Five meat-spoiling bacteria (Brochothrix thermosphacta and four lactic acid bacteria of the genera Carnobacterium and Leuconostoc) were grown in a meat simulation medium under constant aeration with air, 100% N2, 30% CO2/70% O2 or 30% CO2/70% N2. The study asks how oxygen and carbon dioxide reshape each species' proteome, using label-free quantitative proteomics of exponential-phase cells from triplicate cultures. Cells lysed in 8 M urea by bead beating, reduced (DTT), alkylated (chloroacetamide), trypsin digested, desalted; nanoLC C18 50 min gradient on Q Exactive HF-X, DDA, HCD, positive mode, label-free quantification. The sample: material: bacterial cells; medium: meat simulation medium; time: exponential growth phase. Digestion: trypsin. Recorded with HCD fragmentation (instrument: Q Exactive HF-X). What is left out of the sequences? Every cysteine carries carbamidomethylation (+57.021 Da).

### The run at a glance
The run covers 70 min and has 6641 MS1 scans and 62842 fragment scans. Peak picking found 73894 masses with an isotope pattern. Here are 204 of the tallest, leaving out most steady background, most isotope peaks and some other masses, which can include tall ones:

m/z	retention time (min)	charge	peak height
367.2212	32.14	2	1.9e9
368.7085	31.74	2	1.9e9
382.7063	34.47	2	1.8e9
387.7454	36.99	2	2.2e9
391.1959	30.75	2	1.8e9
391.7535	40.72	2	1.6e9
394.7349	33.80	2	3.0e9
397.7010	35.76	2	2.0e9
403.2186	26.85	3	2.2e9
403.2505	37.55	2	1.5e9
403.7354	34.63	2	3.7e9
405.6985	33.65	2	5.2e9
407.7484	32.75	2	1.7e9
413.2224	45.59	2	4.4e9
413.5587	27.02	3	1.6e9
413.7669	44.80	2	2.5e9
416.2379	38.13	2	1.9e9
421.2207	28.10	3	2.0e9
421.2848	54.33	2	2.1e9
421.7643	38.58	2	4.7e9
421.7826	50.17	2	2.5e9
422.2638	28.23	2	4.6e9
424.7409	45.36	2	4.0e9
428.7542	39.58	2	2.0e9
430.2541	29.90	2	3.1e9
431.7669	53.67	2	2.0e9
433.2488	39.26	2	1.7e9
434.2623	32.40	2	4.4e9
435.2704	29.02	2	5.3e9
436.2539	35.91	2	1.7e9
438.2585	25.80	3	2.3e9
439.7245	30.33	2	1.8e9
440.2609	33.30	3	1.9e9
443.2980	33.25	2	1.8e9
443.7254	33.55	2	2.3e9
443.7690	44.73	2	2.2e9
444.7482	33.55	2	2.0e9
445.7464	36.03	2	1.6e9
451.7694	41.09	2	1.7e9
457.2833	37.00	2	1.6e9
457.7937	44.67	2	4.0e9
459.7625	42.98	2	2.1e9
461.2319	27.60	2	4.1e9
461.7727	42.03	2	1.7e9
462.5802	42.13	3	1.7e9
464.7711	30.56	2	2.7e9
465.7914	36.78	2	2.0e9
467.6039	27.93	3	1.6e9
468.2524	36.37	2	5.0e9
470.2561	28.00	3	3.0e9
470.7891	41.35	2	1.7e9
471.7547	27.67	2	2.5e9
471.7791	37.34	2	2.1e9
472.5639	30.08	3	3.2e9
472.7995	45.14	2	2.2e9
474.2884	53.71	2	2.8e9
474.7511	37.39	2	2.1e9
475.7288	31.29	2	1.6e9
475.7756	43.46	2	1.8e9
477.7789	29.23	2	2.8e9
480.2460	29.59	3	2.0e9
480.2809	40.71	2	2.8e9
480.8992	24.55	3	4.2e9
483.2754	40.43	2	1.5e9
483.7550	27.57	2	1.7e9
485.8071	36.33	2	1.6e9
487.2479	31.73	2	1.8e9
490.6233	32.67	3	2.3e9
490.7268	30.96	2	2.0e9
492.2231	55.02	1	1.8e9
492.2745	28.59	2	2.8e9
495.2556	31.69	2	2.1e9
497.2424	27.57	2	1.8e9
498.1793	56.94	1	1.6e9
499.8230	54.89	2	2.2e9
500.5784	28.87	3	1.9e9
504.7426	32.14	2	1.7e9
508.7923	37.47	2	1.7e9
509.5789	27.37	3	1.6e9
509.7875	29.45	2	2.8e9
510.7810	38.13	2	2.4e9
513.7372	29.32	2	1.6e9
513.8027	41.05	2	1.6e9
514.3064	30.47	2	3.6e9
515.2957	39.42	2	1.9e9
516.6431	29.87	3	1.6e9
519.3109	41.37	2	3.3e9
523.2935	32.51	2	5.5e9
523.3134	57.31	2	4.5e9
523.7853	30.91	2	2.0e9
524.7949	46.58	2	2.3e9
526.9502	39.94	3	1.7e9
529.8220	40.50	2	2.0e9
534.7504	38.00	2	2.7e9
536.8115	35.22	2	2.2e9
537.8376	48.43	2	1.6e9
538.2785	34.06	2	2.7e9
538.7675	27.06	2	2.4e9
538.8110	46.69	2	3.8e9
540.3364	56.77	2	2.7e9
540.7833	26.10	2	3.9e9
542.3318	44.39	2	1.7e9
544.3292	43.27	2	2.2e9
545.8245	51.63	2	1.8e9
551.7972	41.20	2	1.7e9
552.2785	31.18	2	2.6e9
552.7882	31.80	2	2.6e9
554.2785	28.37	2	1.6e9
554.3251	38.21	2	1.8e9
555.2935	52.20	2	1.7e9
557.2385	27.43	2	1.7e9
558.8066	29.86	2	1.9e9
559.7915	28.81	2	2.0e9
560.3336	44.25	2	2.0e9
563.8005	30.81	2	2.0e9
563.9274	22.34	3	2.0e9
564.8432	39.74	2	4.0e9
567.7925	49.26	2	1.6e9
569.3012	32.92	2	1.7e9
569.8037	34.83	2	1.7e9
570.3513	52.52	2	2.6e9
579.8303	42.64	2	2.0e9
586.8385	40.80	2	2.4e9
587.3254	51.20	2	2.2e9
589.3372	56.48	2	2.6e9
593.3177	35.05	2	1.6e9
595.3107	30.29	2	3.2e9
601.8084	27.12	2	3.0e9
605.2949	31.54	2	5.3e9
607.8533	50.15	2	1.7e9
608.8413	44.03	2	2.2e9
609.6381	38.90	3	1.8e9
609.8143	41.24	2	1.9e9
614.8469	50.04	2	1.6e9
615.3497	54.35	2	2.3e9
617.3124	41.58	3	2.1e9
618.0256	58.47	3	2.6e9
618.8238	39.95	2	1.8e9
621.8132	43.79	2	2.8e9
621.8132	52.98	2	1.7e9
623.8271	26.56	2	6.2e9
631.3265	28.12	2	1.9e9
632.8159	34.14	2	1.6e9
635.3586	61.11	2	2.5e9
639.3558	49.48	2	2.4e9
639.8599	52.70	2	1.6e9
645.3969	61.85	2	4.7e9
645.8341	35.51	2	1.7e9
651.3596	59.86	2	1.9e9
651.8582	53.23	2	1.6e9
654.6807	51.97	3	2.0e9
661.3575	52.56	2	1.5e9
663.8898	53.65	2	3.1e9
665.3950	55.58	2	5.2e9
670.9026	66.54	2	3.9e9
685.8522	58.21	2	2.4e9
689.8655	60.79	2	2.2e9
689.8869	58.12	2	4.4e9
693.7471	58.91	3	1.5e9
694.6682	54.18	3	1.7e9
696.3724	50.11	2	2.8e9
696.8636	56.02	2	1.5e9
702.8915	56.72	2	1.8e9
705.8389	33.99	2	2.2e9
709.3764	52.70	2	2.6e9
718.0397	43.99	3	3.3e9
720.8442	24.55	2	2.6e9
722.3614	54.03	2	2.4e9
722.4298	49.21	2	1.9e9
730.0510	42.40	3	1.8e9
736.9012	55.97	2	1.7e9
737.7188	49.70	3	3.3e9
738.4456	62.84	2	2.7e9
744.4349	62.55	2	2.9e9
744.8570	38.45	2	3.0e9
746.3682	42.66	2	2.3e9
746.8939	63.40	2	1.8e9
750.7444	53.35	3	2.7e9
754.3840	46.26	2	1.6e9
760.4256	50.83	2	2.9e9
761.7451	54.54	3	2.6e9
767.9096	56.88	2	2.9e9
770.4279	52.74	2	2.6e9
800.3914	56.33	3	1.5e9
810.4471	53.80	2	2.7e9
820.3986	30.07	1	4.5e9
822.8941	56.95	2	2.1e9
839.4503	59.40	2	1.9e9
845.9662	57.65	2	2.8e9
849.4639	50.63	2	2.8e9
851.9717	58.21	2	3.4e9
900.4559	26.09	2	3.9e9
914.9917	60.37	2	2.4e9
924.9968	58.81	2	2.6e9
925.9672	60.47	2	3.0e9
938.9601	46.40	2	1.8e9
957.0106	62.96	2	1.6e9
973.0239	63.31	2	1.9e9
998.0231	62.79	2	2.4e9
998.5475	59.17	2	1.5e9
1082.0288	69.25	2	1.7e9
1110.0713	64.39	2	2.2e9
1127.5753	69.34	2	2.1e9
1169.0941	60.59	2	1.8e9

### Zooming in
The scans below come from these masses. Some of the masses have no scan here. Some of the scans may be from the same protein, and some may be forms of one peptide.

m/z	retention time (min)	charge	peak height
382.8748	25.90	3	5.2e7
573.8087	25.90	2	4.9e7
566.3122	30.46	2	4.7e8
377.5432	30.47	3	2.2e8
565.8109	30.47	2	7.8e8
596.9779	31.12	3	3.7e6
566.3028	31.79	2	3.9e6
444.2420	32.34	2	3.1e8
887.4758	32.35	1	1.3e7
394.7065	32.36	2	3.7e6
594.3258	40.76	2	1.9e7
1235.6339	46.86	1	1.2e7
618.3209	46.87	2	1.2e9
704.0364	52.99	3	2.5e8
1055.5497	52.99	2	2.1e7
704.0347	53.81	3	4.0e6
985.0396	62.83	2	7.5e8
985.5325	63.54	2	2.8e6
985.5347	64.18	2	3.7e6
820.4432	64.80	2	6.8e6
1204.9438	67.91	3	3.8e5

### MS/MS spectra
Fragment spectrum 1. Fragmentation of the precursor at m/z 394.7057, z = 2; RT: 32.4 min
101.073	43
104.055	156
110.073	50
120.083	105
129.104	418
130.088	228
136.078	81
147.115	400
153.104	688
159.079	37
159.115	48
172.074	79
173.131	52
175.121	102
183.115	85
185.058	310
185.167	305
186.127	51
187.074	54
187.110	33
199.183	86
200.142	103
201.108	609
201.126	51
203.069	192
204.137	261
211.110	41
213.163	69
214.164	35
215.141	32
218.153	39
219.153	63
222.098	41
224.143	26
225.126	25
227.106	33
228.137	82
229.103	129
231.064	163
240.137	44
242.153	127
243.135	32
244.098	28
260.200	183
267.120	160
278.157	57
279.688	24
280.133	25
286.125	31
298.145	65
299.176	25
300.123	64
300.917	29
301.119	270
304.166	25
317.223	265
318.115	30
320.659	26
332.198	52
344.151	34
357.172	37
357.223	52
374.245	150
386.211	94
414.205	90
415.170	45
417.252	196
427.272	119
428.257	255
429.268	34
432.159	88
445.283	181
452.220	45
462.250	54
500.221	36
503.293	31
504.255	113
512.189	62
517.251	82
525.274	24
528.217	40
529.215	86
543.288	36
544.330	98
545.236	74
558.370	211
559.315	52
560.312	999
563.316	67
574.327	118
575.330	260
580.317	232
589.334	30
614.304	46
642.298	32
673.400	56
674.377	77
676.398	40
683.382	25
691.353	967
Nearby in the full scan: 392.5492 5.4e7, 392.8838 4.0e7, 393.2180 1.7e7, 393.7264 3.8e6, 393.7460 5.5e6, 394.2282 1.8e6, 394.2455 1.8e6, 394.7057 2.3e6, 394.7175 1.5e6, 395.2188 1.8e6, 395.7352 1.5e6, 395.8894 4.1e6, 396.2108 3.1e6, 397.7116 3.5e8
Peak annotations:
y1 147.115
y2 260.200
y3 374.245
y4 503.293
y5 560.312
y6 691.353
b2 229.103
b3 286.125
b4 415.170
b5 529.215
b6 642.298
y1-H2O 129.104
y1-NH3 130.088
y5-NH3 543.288
b5-NH3 512.189
a2 201.108
a6 614.304
int GEN 301.119
int MGE 318.115
int GENL 414.205
int MGEN 432.159
immonium M 104.055
Plausible peptides:
1) PMGENLK	very strong, 99%
Protein: 2,3-bisphosphoglycerate-dependent phosphoglycerate mutase (gpmA, A0AAW9K2P9)

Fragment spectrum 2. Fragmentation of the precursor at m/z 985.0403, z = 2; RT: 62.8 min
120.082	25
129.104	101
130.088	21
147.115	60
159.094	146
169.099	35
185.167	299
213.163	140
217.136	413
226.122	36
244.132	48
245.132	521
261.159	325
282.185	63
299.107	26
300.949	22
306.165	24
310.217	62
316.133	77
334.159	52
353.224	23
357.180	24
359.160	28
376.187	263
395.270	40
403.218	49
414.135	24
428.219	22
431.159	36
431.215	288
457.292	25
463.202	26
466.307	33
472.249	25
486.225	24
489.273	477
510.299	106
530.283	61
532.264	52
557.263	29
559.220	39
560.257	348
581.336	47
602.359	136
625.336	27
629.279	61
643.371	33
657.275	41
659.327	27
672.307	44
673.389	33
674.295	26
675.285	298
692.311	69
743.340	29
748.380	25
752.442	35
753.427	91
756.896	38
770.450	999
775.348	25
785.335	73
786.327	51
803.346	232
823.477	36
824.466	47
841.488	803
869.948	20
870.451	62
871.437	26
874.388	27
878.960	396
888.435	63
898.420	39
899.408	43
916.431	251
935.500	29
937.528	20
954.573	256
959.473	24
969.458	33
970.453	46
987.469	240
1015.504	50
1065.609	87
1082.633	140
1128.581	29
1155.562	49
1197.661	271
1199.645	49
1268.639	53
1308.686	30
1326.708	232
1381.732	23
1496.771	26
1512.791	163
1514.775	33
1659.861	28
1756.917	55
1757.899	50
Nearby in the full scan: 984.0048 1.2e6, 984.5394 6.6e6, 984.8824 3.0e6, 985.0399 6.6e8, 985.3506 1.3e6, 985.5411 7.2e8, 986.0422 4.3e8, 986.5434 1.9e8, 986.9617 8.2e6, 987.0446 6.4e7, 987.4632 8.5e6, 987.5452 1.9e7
Peak annotations:
y1 147.115
y2 261.159
y3 376.187
y4 489.273
y5 602.359
y7 770.450
y8 841.488
y9 954.573
y10 1082.633
y11 1197.661
y12 1326.708
y13 1512.791
y13++ 756.896
y14 1659.861
y15 1756.917
y15++ 878.960
y16++ 935.500
b2 213.163
b3 310.217
b5 643.371
b8 1015.504
b9 1128.581
y1-H2O 129.104
y1-NH3 130.088
y2-NH3 244.132
y3-NH3 359.160
y4-NH3 472.249
y7-H2O 752.442
y7-NH3 753.427
y8-H2O 823.477
y8-NH3 824.466
y10-NH3 1065.609
y12-H2O 1308.686
y13-NH3++ 748.380
y15-H2O++ 869.948
y15-NH3++ 870.451
a2 185.167
int AP 169.099
int PF-CO 217.136
int PF 245.132
int IAP 282.185
int FW-CO 306.165
int WE 316.133
int FW 334.159
int IAPA 353.224
int DQI 357.180
int PAIL 395.270
int DQIA 428.219
int WED 431.159
int PFW 431.215
int FWE 463.202
int EDQI 486.225
int PAILD 510.299
int WEDQ 559.220
int PFWE 560.257
int PFWED 675.285
int PFWEDQ 803.346
immonium F 120.082
immonium W 159.094
Plausible peptides:
1) VIPFWEDQIAPAILDNK	very strong, 99%
Protein: 2,3-bisphosphoglycerate-dependent phosphoglycerate mutase (gpmA, A0AAW9K2P9)

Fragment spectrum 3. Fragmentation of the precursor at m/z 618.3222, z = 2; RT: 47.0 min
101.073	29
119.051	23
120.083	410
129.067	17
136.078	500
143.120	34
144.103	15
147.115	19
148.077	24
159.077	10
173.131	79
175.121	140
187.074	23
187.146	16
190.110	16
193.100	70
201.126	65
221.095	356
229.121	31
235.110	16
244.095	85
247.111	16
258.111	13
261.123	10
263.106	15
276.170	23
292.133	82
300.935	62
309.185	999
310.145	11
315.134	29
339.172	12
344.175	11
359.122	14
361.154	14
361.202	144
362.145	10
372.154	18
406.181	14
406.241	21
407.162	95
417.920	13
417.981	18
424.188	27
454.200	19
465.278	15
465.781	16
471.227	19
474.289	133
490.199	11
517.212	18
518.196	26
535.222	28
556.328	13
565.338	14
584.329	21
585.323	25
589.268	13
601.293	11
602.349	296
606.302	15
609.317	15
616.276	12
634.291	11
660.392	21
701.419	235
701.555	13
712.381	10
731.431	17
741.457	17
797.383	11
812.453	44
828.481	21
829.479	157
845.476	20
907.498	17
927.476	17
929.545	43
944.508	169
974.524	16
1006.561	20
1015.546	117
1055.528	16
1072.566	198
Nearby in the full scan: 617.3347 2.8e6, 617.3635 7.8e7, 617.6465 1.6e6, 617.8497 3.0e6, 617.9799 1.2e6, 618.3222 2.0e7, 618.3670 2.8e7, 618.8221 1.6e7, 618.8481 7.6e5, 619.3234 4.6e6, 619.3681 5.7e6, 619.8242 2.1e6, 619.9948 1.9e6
Peak annotations:
y1 175.121
y2 361.202
y3 474.289
y4 602.349
y5 701.419
y6 829.479
y7 944.508
y8 1015.546
y9 1072.566
b2 221.095
b3 292.133
b4 407.162
b5 535.222
b6 634.291
y2-NH3 344.175
y4-NH3 585.323
y6-NH3 812.453
y7-NH3 927.476
b5-H2O 517.212
b5-NH3 518.196
b6-H2O 616.276
a2 193.100
p-H2O++ 609.317
int GA 129.067
int AD-CO 159.077
int AD 187.074
int DQ 244.095
int ADQ 315.134
int GADQ 372.154
int DQVQ 471.227
immonium Q 101.073
immonium Y 136.078
Plausible peptides:
1) YGADQVQLWR	very strong, 99%
Protein: 2,3-bisphosphoglycerate-dependent phosphoglycerate mutase (gpmA, A0AAW9K2P9)
Probable co-eluting peptide: FDENACVIIR, 2+, precursor 618.82. Ions: b2 263.106, y5 660.392, y6 731.431, y7 845.476, y8 974.524

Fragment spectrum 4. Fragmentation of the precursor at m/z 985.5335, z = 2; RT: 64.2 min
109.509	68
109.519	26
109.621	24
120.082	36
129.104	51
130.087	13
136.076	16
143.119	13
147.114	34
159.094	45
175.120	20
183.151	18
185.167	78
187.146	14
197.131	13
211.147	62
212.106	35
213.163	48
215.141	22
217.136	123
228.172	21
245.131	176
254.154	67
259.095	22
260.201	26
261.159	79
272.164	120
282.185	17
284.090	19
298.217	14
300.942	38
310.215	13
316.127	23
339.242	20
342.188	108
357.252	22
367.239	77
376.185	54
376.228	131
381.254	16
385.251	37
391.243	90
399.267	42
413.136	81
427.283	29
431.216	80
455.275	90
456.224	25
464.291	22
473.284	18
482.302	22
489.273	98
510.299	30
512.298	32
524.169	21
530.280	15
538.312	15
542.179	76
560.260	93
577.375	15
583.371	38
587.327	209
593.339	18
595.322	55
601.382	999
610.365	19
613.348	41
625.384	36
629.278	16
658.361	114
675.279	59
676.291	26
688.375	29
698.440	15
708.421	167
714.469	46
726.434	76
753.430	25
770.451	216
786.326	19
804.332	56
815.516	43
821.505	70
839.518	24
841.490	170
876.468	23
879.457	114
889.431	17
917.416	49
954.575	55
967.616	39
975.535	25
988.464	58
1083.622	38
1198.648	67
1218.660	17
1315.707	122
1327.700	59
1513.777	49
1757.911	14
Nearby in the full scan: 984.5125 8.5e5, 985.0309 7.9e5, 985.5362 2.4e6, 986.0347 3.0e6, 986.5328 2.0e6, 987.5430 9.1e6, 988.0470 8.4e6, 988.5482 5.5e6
Compared with scan 2, this peptide measures about 0.99 Da heavier. Shared peaks include scan 2's b3, y1, y2, y3, y4, y7, y8 and y9. Shifted by that mass: scan 2's y10 to 1083.622, y11 to 1198.648, y12 to 1327.700, y13 to 1513.777, y15 to 1757.911.
Peak annotations:
y1 147.114
y2 261.159
y3 376.185
y4 489.273
y7 770.451
y8 841.490
y9 954.575
y10 1083.622
y11 1198.648
y12 1327.700
y13 1513.777
y15 1757.911
y15++ 879.457
b2 213.163
b3 310.215
y1-H2O 129.104
y1-NH3 130.087
y7-NH3 753.430
a2 185.167
int IAP 282.185
int AIL 298.217
int PFW 431.216
int PAILD 510.299
int PFWE 560.260
int PFWEDQ(+0.98) 804.332
immonium F 120.082
immonium W 159.094
Plausible peptides:
1) VIPFWEDQ(+0.98)IAPAILDNK	very strong, 99%
Protein: 2,3-bisphosphoglycerate-dependent phosphoglycerate mutase (gpmA, A0AAW9K2P9)

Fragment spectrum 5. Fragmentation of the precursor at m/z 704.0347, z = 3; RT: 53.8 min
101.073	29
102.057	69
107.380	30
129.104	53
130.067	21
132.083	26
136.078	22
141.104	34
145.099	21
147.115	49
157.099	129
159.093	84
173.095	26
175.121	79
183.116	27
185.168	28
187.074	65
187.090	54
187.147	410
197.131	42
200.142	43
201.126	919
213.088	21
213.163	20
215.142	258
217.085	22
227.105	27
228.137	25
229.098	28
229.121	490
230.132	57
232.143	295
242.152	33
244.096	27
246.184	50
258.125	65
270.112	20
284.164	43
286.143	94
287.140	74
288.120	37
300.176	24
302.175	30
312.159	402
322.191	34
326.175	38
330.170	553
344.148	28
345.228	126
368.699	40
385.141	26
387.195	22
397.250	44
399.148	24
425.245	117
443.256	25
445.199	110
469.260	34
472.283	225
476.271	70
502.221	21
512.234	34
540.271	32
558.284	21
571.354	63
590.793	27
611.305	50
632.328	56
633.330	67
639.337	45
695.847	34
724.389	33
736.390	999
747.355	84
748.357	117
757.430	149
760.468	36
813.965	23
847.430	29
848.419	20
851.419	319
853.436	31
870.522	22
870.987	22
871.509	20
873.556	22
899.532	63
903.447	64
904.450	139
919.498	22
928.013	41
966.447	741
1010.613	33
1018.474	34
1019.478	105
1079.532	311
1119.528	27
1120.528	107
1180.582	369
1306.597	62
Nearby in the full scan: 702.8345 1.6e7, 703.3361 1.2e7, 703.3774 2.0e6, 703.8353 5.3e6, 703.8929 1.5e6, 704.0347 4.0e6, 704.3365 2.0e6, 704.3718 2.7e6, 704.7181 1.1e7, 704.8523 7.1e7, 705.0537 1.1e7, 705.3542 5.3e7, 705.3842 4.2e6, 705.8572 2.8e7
Peak annotations:
y1 147.115
y2 246.184
y4 472.283
y5 571.354
y6 757.430
y7 870.522
b3 399.148
b4 512.234
b5 611.305
b6 724.389
b7 853.436
y1-H2O 129.104
immonium Q 101.073
immonium E 102.057
immonium W 159.093
Plausible peptides:
1) TCHIVLEGSDQLWVPEVK	strong, 90%
Protein: 2,3-bisphosphoglycerate-dependent phosphoglycerate mutase (gpmA, A0AAW9K2P9)
Probable co-eluting peptide: DITLDDPYMIGR, 2+, precursor 704.85. Ions: y1 175.121, b2 229.121, y2 232.143, b3 330.170, y3 345.228, b4 443.256, y4 476.271, b5 558.284, y5 639.337, y6 736.390, y7 851.419, y8 966.447, y9 1079.532, y10 1180.582

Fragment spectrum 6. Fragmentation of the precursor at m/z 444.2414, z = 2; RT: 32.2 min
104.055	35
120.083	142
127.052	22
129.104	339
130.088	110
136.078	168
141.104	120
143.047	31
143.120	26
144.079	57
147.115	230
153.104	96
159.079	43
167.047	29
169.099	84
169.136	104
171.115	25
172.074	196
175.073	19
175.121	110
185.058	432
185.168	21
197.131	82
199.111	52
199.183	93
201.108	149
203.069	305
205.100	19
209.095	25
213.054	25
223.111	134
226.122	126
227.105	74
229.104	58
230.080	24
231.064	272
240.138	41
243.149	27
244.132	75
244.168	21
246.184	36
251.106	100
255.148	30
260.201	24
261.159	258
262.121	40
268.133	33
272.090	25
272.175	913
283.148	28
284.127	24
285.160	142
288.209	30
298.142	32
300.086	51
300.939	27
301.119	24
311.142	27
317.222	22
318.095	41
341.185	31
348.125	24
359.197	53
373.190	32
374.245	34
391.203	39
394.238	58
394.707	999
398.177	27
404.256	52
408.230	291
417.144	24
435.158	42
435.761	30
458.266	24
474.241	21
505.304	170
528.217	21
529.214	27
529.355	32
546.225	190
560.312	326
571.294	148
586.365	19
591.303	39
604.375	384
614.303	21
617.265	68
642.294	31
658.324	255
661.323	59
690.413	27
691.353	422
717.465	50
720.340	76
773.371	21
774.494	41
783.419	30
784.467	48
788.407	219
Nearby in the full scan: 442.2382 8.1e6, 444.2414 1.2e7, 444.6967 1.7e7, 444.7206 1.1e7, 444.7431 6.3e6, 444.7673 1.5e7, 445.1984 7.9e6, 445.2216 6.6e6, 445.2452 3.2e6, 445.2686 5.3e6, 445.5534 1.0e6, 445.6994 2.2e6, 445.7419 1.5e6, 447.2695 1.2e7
Compared with scan 1, the neutral mass is about 99.07 Da heavier. The two peak together, so the shorter may have broken off the longer in the ion source. Shared peaks include that scan's y1, y2, y3, y5 and y6.
Peak annotations:
y1 147.115
y2 260.201
y3 374.245
y5 560.312
y6 691.353
y7 788.407
y7++ 394.707
b2 197.131
y1-H2O 129.104
y1-NH3 130.088
a2 169.136
int GEN 301.119
int PMGEN 529.214
immonium M 104.055
Plausible peptides:
1) VPMGENLK	very strong, 99%
Protein: 2,3-bisphosphoglycerate-dependent phosphoglycerate mutase (gpmA, A0AAW9K2P9)
Probable co-eluting peptide: NGIVTSAVK, 2+, precursor 444.77. Ions: b2 172.074, y2 246.184, b3 285.160, y3 317.222, y4 404.256, y5 505.304, y6 604.375, y7 717.465

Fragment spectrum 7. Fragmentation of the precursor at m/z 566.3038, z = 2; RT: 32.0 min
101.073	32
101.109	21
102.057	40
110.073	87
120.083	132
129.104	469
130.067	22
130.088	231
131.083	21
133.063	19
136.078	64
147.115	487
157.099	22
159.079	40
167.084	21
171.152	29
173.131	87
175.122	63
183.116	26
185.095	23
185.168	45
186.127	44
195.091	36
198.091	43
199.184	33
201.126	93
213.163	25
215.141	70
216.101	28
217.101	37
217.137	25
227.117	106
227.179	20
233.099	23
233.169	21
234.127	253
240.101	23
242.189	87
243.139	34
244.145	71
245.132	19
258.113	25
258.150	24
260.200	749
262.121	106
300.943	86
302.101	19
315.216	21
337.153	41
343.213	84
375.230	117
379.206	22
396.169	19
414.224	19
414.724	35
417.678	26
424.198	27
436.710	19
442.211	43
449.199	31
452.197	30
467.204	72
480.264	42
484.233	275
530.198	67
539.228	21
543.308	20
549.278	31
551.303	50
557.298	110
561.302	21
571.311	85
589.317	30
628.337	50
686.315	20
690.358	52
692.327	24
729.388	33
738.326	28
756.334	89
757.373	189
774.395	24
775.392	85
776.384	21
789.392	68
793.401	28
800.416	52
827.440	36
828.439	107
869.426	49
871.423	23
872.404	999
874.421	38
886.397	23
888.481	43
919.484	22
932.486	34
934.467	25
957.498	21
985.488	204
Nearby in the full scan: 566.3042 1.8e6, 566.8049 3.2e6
Relative to scan 1, this peptide measures about 343.20 Da heavier. Recurring here: scan 1's y1 and y2. Shifted by that mass: scan 1's b5 to 872.404 (b8 here), b6 to 985.488 (b9 here).
Peak annotations:
y1 147.115
y2 260.200
y3 375.230
y5 561.302
y7 789.392
b2 244.145
b3 343.213
b5 571.311
b6 628.337
b7 757.373
b8 872.404
b8++ 436.710
b9 985.488
y1-H2O 129.104
y1-NH3 130.088
y2-H2O 242.189
b2-NH3 227.117
a3 315.216
a9 957.498
p-H2O++ 557.298
int GEN(+0.98) 302.101
int PMGEN(+0.98) 530.198
immonium K 101.109
immonium E 102.057
Plausible peptides:
1) SRVPMGEN(+0.98)LK	very strong, 99%
Protein: 2,3-bisphosphoglycerate-dependent phosphoglycerate mutase (gpmA, A0AAW9K2P9)

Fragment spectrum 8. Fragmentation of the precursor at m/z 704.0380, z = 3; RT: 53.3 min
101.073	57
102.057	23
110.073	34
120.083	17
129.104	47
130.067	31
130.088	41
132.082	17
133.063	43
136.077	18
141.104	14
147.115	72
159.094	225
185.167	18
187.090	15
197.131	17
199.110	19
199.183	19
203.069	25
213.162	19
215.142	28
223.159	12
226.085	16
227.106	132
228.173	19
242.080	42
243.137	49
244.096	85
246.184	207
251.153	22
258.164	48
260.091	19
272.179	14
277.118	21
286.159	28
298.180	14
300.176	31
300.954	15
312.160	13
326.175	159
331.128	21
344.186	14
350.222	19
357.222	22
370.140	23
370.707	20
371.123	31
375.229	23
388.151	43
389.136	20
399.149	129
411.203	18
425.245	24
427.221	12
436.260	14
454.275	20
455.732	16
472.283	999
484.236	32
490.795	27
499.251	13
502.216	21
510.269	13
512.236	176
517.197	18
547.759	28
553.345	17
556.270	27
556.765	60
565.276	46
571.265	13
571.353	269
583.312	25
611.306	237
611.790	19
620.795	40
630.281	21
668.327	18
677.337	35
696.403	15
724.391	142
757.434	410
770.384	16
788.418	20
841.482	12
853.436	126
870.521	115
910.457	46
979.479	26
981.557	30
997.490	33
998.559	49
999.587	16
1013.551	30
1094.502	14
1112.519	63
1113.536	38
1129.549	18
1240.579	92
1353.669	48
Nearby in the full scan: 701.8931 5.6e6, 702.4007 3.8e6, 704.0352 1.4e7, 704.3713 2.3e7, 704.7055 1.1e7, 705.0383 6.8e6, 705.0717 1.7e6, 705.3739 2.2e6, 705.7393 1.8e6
Same precursor as scan 5. Recurring here: that scan's b6, b7, y1, y2, y4, y5, y6 and y7.
Peak annotations:
y1 147.115
y2 246.184
y3 375.229
y4 472.283
y5 571.353
y6 757.434
y7 870.521
b3 399.149
b4 512.236
b5 611.306
b6 724.391
b7 853.436
b7++ 427.221
b8 910.457
b8++ 455.732
b9 997.490
b9++ 499.251
b10 1112.519
b10++ 556.765
b11 1240.579
b11++ 620.795
b12 1353.669
b12++ 677.337
b13++ 770.384
y1-H2O 129.104
y1-NH3 130.088
y2-H2O 228.173
y4-H2O 454.275
y5-H2O 553.345
y6-NH3++ 370.707
y8-NH3 981.557
b9-H2O 979.479
b10-H2O 1094.502
b10-H2O++ 547.759
b11-H2O++ 611.790
b12-H2O++ 668.327
a5 583.312
int IV-CO 185.167
int VP 197.131
int PE-CO 199.110
int SD 203.069
int IV 213.162
int LE-CO 215.142
int HI-CO 223.159
int PE 227.106
int GSD-H2O 242.080
int LE 243.137
int DQ 244.096
int HI 251.153
int WV-CO 258.164
int GSD 260.091
int LW-CO 272.179
int WV 286.159
int LW 300.176
int VPE 326.175
int SDQ 331.128
int HIV 350.222
int GSDQ 388.151
int EGSD 389.136
int VPEV 425.245
immonium Q 101.073
immonium E 102.057
immonium H 110.073
immonium W 159.094
Plausible peptides:
1) TCHIVLEGSDQLWVPEVK	very strong, 99%
Protein: 2,3-bisphosphoglycerate-dependent phosphoglycerate mutase (gpmA, A0AAW9K2P9)

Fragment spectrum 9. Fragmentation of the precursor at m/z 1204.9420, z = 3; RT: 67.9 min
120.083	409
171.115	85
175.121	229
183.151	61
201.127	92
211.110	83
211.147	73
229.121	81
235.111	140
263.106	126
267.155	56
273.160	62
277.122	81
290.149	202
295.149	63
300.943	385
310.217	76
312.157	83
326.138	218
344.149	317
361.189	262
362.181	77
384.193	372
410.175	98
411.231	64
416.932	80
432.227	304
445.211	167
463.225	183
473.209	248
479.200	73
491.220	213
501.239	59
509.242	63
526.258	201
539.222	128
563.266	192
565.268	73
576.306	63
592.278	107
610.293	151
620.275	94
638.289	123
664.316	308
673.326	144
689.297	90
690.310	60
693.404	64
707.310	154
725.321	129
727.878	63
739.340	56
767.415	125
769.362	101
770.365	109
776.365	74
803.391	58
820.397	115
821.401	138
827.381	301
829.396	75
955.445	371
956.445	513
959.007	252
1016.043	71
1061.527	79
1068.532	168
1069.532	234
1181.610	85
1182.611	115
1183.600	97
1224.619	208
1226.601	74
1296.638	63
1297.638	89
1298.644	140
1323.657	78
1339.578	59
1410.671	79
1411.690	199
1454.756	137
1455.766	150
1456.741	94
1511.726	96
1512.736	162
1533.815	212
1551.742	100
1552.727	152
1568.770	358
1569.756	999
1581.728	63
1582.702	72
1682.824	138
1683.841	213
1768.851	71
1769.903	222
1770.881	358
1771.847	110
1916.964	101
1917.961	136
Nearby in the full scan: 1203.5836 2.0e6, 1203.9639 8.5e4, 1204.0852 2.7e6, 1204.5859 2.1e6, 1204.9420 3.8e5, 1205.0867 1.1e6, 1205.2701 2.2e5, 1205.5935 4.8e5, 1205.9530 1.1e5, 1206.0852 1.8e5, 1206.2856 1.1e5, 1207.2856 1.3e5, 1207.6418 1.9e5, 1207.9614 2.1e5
Peak annotations:
y9 1061.527
y10 1224.619
y11 1323.657
y13 1533.815
y13++ 767.415
y17 1916.964
y17++ 959.007
b4 463.225
b5 576.306
b12 1339.578
b14 1581.728
b4-H2O 445.211
y17 isotope 1917.961
Plausible peptides:
1) YIEGISDEDIM(+15.99)GLEIPTGQPLVYELDEDLTVK selected as M+2	moderate, 80%
2) YIEGISDEDIM(+15.99)GLEIPTGQ(+0.98)PLVYELDEDLTVK selected as M+1	very weak, 5%
Either deamidation, or the instrument picked a heavier isotope.
Protein: 2,3-bisphosphoglycerate-dependent phosphoglycerate mutase (gpmA, A0AAW9K2P9)

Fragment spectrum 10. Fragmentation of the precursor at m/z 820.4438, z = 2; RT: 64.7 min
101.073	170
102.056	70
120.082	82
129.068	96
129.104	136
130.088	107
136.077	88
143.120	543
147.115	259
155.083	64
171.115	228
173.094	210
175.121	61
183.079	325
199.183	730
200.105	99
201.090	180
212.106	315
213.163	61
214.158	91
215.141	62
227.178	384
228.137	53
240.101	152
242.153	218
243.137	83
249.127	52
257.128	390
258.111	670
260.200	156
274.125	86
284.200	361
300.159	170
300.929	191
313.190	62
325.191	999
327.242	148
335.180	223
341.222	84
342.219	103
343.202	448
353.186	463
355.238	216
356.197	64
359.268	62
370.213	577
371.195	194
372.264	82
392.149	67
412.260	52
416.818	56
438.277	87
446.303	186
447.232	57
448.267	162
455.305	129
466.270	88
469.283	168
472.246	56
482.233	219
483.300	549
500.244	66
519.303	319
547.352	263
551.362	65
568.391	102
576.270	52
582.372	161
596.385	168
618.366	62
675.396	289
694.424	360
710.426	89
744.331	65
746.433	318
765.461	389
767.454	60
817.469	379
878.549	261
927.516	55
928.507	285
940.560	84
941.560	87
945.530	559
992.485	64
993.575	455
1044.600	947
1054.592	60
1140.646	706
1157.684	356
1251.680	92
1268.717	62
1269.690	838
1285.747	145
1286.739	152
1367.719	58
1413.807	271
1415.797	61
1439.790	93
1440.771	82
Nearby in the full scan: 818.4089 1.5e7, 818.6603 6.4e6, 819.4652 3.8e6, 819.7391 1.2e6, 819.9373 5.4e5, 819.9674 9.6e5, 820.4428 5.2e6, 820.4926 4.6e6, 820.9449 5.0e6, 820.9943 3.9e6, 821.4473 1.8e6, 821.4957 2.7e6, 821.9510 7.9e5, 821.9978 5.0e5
Peak annotations:
y1 147.115
y2 260.200
y3 359.268
y4 446.303
y5 547.352
y6 694.424
y7 765.461
y8 878.549
y9 993.575
y10 1140.646
y11 1269.690
y13 1439.790
b2 201.090
b3 258.111
b4 371.195
b5 500.244
y1-H2O 129.104
y1-NH3 130.088
y11-H2O 1251.680
b2-H2O 183.079
b3-H2O 240.101
b4-H2O 353.186
b5-H2O 482.233
b7-H2O 744.331
a1 102.056
a2 173.094
a4 343.202
a5 472.246
int AGI 242.153
int GIE 300.159
int EFD 392.149
int GIEF 447.232
immonium F 120.082
Plausible peptides:
1) EAGIEFDLAFTSVLK	very strong, 99%
Protein: 2,3-bisphosphoglycerate-dependent phosphoglycerate mutase (gpmA, A0AAW9K2P9)

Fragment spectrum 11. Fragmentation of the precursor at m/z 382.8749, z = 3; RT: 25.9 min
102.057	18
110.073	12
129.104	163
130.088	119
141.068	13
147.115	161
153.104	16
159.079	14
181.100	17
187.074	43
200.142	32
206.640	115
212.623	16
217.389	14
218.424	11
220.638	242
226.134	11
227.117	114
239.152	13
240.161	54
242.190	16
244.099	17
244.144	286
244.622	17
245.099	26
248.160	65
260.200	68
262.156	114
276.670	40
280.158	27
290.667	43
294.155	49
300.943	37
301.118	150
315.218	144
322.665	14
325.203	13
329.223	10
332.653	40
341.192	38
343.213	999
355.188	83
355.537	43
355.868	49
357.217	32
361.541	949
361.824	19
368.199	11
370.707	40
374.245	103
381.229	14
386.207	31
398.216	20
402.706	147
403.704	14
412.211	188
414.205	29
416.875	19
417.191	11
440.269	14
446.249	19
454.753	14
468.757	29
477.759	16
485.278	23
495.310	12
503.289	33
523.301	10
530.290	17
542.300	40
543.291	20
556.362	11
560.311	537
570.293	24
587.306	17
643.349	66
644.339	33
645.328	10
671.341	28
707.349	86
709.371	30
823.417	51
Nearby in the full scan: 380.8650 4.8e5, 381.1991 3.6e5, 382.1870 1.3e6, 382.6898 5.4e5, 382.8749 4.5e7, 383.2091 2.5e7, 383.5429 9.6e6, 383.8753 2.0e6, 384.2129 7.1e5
Relative to scan 7, the neutral mass is about 15.01 Da heavier. Recurring here: that scan's b2, b3, y1 and y2.
Peak annotations:
y1 147.115
y2 260.200
y3 374.245
y4 503.289
y5 560.311
y6 707.349
y7++ 402.706
y9++ 530.290
b2 244.144
b3 343.213
b4 440.269
b4++ 220.638
b5 587.306
b5++ 294.155
b6++ 322.665
y1-H2O 129.104
y1-NH3 130.088
y2-H2O 242.190
y3-NH3 357.217
y4-H2O 485.278
y5-H2O 542.300
y6-CH4SO 643.349
y7-CH4SO++ 370.707
b2-H2O 226.134
b2-NH3 227.117
b3-H2O 325.203
b7-CH4SO 709.371
b8-CH4SO 823.417
a3 315.218
p-CH4SO+++ 361.541
int GE-CO 159.079
int GE 187.074
int PM(+15.99) 245.099
int GEN 301.118
int GENL 414.205
immonium E 102.057
Plausible peptides:
1) SRVPM(+15.99)GENLK	very strong, 99%
Protein: 2,3-bisphosphoglycerate-dependent phosphoglycerate mutase (gpmA, A0AAW9K2P9)

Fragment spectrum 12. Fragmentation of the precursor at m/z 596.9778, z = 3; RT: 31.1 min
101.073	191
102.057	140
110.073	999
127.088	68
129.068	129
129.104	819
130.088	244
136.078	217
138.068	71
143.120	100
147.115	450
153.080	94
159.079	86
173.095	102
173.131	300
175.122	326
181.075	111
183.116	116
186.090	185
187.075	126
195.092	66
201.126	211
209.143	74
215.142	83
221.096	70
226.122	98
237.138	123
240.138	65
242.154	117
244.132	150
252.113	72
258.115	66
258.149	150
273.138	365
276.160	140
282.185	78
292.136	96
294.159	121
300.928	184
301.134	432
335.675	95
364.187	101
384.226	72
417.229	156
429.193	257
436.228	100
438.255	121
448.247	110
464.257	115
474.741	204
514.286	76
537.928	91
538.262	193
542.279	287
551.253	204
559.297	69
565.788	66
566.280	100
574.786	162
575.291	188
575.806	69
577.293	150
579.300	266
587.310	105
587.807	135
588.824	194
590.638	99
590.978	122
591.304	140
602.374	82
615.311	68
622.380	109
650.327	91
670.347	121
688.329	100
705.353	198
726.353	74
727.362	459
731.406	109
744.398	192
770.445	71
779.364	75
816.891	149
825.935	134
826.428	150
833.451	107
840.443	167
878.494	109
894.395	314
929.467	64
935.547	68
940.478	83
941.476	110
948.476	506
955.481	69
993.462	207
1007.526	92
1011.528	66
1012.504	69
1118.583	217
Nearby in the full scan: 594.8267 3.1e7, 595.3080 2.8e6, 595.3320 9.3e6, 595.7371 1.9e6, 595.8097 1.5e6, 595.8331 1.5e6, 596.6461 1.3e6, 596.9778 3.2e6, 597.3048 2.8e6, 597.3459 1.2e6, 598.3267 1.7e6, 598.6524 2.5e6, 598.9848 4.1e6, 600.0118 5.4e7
Peak annotations:
y1 147.115
y2 276.160
y4 448.247
y5 577.293
y6 705.353
y7 833.451
y7++ 417.229
y8 948.476
y8++ 474.741
y10 1118.583
y14++ 744.398
y15++ 825.935
b2 301.134
b4 429.193
b5 542.279
b6 670.347
b6++ 335.675
b7 727.362
b7++ 364.187
b8 840.443
b9 955.481
y1-H2O 129.104
y1-NH3 130.088
y2-H2O 258.149
y6-NH3 688.329
y11-NH3++ 615.311
a2 273.138
a5 514.286
p-H2O+++ 590.638
p-NH3+++ 590.978
int GA 129.068
int TA 173.095
int QG 186.090
int YG 221.096
int LQ 242.154
int N(+0.98)K 244.132
int YGA 292.136
immonium Q 101.073
immonium E 102.057
immonium H 110.073
immonium Y 136.078
Plausible peptides:
1) HYGALQGLN(+0.98)KQETAEK selected as M+1	strong, 90%
Protein: 2,3-bisphosphoglycerate-dependent phosphoglycerate mutase (gpmA, A0AAW9K2P9)

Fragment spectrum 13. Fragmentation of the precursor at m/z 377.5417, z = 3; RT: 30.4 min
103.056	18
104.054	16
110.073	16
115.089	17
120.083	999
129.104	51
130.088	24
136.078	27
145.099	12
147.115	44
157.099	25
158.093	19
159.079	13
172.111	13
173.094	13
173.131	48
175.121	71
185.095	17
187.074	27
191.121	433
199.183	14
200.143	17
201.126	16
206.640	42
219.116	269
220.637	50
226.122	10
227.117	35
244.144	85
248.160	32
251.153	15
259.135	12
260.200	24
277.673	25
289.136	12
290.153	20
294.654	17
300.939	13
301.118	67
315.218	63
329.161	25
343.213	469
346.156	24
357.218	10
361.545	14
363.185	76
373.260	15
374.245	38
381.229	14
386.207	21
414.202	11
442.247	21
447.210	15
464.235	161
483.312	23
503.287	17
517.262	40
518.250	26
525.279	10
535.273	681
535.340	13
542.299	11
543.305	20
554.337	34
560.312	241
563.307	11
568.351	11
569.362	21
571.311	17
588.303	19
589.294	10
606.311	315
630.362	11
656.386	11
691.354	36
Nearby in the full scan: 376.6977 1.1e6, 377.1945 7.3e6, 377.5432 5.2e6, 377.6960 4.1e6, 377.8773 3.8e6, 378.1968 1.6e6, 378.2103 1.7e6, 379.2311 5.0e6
Relative to scan 7, this peptide measures about 0.99 Da lighter. Shared peaks include scan 7's b2, b3, b5, y1 and y2. Moved by the same mass: that scan's y3 to 374.245, y5 to 560.312.
Peak annotations:
y1 147.115
y2 260.200
y3 374.245
y4 503.287
y5 560.312
y6 691.354
b2 244.144
b3 343.213
b3++ 172.111
b4++ 220.637
b5 571.311
y1-H2O 129.104
y1-NH3 130.088
y3-NH3 357.218
y5-H2O 542.299
b2-NH3 227.117
a3 315.218
int GEN 301.118
int GENL 414.202
immonium M 104.054
Plausible peptides:
1) SRVPMGENLK	very strong, 99%
Protein: 2,3-bisphosphoglycerate-dependent phosphoglycerate mutase (gpmA, A0AAW9K2P9)
Probable co-eluting peptide: FAATGMR, 2+, precursor 377.19. Ions: y1 175.121, b2 219.116, b3 290.153, y3 363.185, y4 464.235, y5 535.273, y6 606.311

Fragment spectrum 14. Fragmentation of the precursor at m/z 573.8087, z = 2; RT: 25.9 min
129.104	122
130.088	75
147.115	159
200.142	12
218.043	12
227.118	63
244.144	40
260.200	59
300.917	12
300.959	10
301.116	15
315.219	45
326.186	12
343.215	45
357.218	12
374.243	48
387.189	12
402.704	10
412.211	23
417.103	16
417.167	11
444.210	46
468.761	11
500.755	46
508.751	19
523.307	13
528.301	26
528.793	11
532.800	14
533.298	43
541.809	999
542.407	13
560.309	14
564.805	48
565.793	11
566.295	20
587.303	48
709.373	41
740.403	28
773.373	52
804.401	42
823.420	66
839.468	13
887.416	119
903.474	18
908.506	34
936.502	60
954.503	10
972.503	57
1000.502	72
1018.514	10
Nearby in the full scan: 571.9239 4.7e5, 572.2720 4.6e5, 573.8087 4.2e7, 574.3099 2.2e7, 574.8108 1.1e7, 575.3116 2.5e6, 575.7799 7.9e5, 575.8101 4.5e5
The same neutral mass as scan 11, in a different charge state and at about the same time. Recurring here: that scan's b2, b3, b5, y1, y2, y3, y5 and y7++.
Peak annotations:
y1 147.115
y2 260.200
y3 374.243
y5 560.309
y7 804.401
y7++ 402.704
y8 903.474
b2 244.144
b3 343.215
b5 587.303
b7 773.373
b7++ 387.189
b8 887.416
b8++ 444.210
b9 1000.502
b9++ 500.755
y1-H2O 129.104
y1-NH3 130.088
y3-NH3 357.218
y7-CH4SO 740.403
y8-CH4SO 839.468
b2-NH3 227.118
b3-NH3 326.186
b5-CH4SO 523.307
b7-CH4SO 709.373
b8-CH4SO 823.420
b9-CH4SO 936.502
a3 315.219
a9 972.503
p-CH4SO++ 541.809
p-H2O++ 564.805
int GEN 301.116
Plausible peptides:
1) SRVPM(+15.99)GENLK	very strong, 99%
Protein: 2,3-bisphosphoglycerate-dependent phosphoglycerate mutase (gpmA, A0AAW9K2P9)

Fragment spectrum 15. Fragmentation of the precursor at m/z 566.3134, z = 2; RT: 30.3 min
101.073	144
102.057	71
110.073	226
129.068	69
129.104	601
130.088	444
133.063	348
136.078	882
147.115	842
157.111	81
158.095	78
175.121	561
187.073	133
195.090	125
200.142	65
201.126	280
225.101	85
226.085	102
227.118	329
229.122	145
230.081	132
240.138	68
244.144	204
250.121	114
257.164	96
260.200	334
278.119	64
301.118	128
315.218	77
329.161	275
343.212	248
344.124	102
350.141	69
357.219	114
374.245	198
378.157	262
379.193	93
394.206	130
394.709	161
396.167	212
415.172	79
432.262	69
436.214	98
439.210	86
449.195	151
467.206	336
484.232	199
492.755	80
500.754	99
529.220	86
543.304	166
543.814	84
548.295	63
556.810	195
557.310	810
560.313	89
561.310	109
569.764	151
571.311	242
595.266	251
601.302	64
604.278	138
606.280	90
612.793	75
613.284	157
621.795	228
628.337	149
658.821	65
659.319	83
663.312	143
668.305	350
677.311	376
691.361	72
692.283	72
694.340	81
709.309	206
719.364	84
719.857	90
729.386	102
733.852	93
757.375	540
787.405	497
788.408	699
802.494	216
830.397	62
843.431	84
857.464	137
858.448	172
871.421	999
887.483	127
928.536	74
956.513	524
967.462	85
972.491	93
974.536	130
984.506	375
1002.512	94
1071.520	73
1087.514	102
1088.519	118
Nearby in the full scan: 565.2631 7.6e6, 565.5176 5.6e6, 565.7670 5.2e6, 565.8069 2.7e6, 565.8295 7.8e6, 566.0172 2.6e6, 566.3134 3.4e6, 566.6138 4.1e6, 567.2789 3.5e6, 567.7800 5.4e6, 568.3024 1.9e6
Peak annotations:
y1 147.115
y2 260.200
y3 374.245
y5 560.313
y6 691.361
y7 788.408
y7++ 394.709
y8 887.483
b2 244.144
b3 343.212
b5 571.311
b6 628.337
b7 757.375
b7++ 379.193
b8 871.421
b8++ 436.214
b9 984.506
b9++ 492.755
y1-H2O 129.104
y1-NH3 130.088
y3-NH3 357.219
b2-NH3 227.118
a3 315.218
a7 729.386
a8 843.431
a9 956.513
p-H2O++ 556.810
int GEN 301.118
int PMGE 415.172
immonium E 102.057
p-H2O++ isotope 557.310
Plausible peptides:
1) SRVPMGENLK selected as M+1	very strong, 99%
Protein: 2,3-bisphosphoglycerate-dependent phosphoglycerate mutase (gpmA, A0AAW9K2P9)

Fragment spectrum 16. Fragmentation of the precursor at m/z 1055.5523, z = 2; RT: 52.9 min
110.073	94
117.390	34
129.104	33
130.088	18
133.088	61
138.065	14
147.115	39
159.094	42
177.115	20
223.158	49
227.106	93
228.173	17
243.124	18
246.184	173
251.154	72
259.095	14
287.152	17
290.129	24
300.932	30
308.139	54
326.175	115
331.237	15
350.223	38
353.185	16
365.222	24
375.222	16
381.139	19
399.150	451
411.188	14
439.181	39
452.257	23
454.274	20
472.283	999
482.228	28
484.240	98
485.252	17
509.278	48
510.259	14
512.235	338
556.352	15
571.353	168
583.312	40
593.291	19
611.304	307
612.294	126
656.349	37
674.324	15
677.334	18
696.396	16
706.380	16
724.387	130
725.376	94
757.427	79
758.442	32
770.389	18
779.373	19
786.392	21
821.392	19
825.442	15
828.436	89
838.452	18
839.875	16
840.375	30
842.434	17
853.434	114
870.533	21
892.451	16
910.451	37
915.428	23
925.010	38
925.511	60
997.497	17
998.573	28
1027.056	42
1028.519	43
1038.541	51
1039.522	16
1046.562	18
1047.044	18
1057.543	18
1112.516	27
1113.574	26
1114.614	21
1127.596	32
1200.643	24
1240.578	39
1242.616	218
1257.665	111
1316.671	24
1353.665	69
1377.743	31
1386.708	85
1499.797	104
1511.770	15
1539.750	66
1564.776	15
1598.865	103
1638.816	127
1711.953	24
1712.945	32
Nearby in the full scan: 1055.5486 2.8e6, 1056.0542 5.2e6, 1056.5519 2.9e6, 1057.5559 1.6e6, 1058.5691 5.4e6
Same neutral mass as scan 8, at another charge and at about the same time. Shared peaks include that scan's b11, b12, b12++, y1, y2, y4, y5 and y6.
Peak annotations:
y1 147.115
y2 246.184
y4 472.283
y5 571.353
y6 757.427
y8 998.573
y10 1200.643
y11 1257.665
y12 1386.708
y13 1499.797
y14 1598.865
y15 1711.953
y16++ 925.010
b3 399.150
b4 512.235
b5 611.304
b6 724.387
b7 853.434
b8 910.451
b9 997.497
b10 1112.516
b11 1240.578
b12 1353.665
b12++ 677.334
b13 1539.750
b14 1638.816
y1-H2O 129.104
y1-NH3 130.088
y2-H2O 228.173
y4-H2O 454.274
b3-H2O 381.139
b5-H2O 593.291
b6-H2O 706.380
b8-H2O 892.451
a4 484.240
a5 583.312
a6 696.396
a7 825.442
p-NH3++ 1047.044
int HI-CO 223.158
int PE 227.106
int HI 251.154
int VPE 326.175
int HIV 350.223
int CHI 411.188
int CHIV 510.259
immonium H 110.073
immonium W 159.094
y16++ isotope 925.511
y15 isotope 1712.945
Plausible peptides:
1) TCHIVLEGSDQLWVPEVK	very strong, 99%
Protein: 2,3-bisphosphoglycerate-dependent phosphoglycerate mutase (gpmA, A0AAW9K2P9)

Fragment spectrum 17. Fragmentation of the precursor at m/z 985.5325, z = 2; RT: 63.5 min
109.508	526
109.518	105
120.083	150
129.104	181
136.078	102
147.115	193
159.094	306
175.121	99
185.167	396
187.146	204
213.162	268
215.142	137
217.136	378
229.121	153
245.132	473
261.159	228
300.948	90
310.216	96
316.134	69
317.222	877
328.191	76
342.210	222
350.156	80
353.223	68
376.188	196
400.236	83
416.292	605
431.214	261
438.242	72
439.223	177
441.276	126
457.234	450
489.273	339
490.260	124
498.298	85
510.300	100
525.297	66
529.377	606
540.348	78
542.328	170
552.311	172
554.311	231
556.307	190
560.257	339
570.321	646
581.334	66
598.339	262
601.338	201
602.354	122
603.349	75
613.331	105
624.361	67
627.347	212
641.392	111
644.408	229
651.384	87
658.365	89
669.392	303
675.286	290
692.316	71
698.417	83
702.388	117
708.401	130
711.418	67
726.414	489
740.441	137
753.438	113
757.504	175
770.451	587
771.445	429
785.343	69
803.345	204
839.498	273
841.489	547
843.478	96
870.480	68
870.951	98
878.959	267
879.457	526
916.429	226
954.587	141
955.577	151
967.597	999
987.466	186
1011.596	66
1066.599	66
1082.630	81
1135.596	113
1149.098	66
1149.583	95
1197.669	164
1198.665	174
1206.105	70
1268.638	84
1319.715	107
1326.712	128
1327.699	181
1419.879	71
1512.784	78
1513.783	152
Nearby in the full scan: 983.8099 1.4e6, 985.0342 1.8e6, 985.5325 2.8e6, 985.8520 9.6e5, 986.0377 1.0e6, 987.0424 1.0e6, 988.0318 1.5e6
Peak annotations:
y1 147.115
y2 261.159
y3 376.188
y4 489.273
y5 602.354
y7 770.451
y8 841.489
y10 1082.630
y11 1197.669
y12 1326.712
y13 1512.784
y15++ 878.959
b2 213.162
b3 310.216
y1-H2O 129.104
a2 185.167
immonium F 120.083
immonium W 159.094
y15++ isotope 879.457
y11 isotope 1198.665
y13 isotope 1513.783
Plausible peptides:
1) VIPFWEDQIAPAILDNK selected as M+1	weak, 60%
2) VIPFWEDQ(+0.98)IAPAILDNK	very weak, 15%
Either deamidation, or the instrument picked a heavier isotope.
Protein: 2,3-bisphosphoglycerate-dependent phosphoglycerate mutase (gpmA, A0AAW9K2P9), if the peptide is right

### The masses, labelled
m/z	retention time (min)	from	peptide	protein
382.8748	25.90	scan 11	SRVPM(+15.99)GENLK	gpmA
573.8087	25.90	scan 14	SRVPM(+15.99)GENLK	gpmA
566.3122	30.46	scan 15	SRVPMGENLK selected as M+1	gpmA
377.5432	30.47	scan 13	SRVPMGENLK	gpmA
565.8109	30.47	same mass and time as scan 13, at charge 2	SRVPMGENLK	gpmA
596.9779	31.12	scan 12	HYGALQGLN(+0.98)KQETAEK selected as M+1	gpmA
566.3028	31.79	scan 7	SRVPMGEN(+0.98)LK	gpmA
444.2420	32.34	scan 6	VPMGENLK	gpmA
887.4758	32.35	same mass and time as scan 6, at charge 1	VPMGENLK	gpmA
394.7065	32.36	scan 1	PMGENLK	gpmA
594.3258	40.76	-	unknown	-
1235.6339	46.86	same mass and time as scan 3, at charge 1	YGADQVQLWR	gpmA
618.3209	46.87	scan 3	YGADQVQLWR	gpmA
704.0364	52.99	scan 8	TCHIVLEGSDQLWVPEVK	gpmA
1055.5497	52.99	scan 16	TCHIVLEGSDQLWVPEVK	gpmA
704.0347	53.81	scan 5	TCHIVLEGSDQLWVPEVK	gpmA
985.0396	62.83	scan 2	VIPFWEDQIAPAILDNK	gpmA
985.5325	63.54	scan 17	VIPFWEDQIAPAILDNK selected as M+1 (uncertain)	gpmA, if the peptide is right
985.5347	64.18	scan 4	VIPFWEDQ(+0.98)IAPAILDNK	gpmA
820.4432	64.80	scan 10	EAGIEFDLAFTSVLK	gpmA
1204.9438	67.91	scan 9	YIEGISDEDIM(+15.99)GLEIPTGQPLVYELDEDLTVK selected as M+2 (uncertain)	gpmA

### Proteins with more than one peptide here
- Scans 1, 2, 3, 4, 5, 6, 7, 8, 9, 10, 11, 12, 13, 14, 15 and 16: 9 peptides of 2,3-bisphosphoglycerate-dependent phosphoglycerate mutase (gpmA, A0AAW9K2P9). These scans cover residues 44-58, 63-80, 88-113, 143-152, 158-174 and 191-222 of its 227 residues. Scan 17 may belong here too.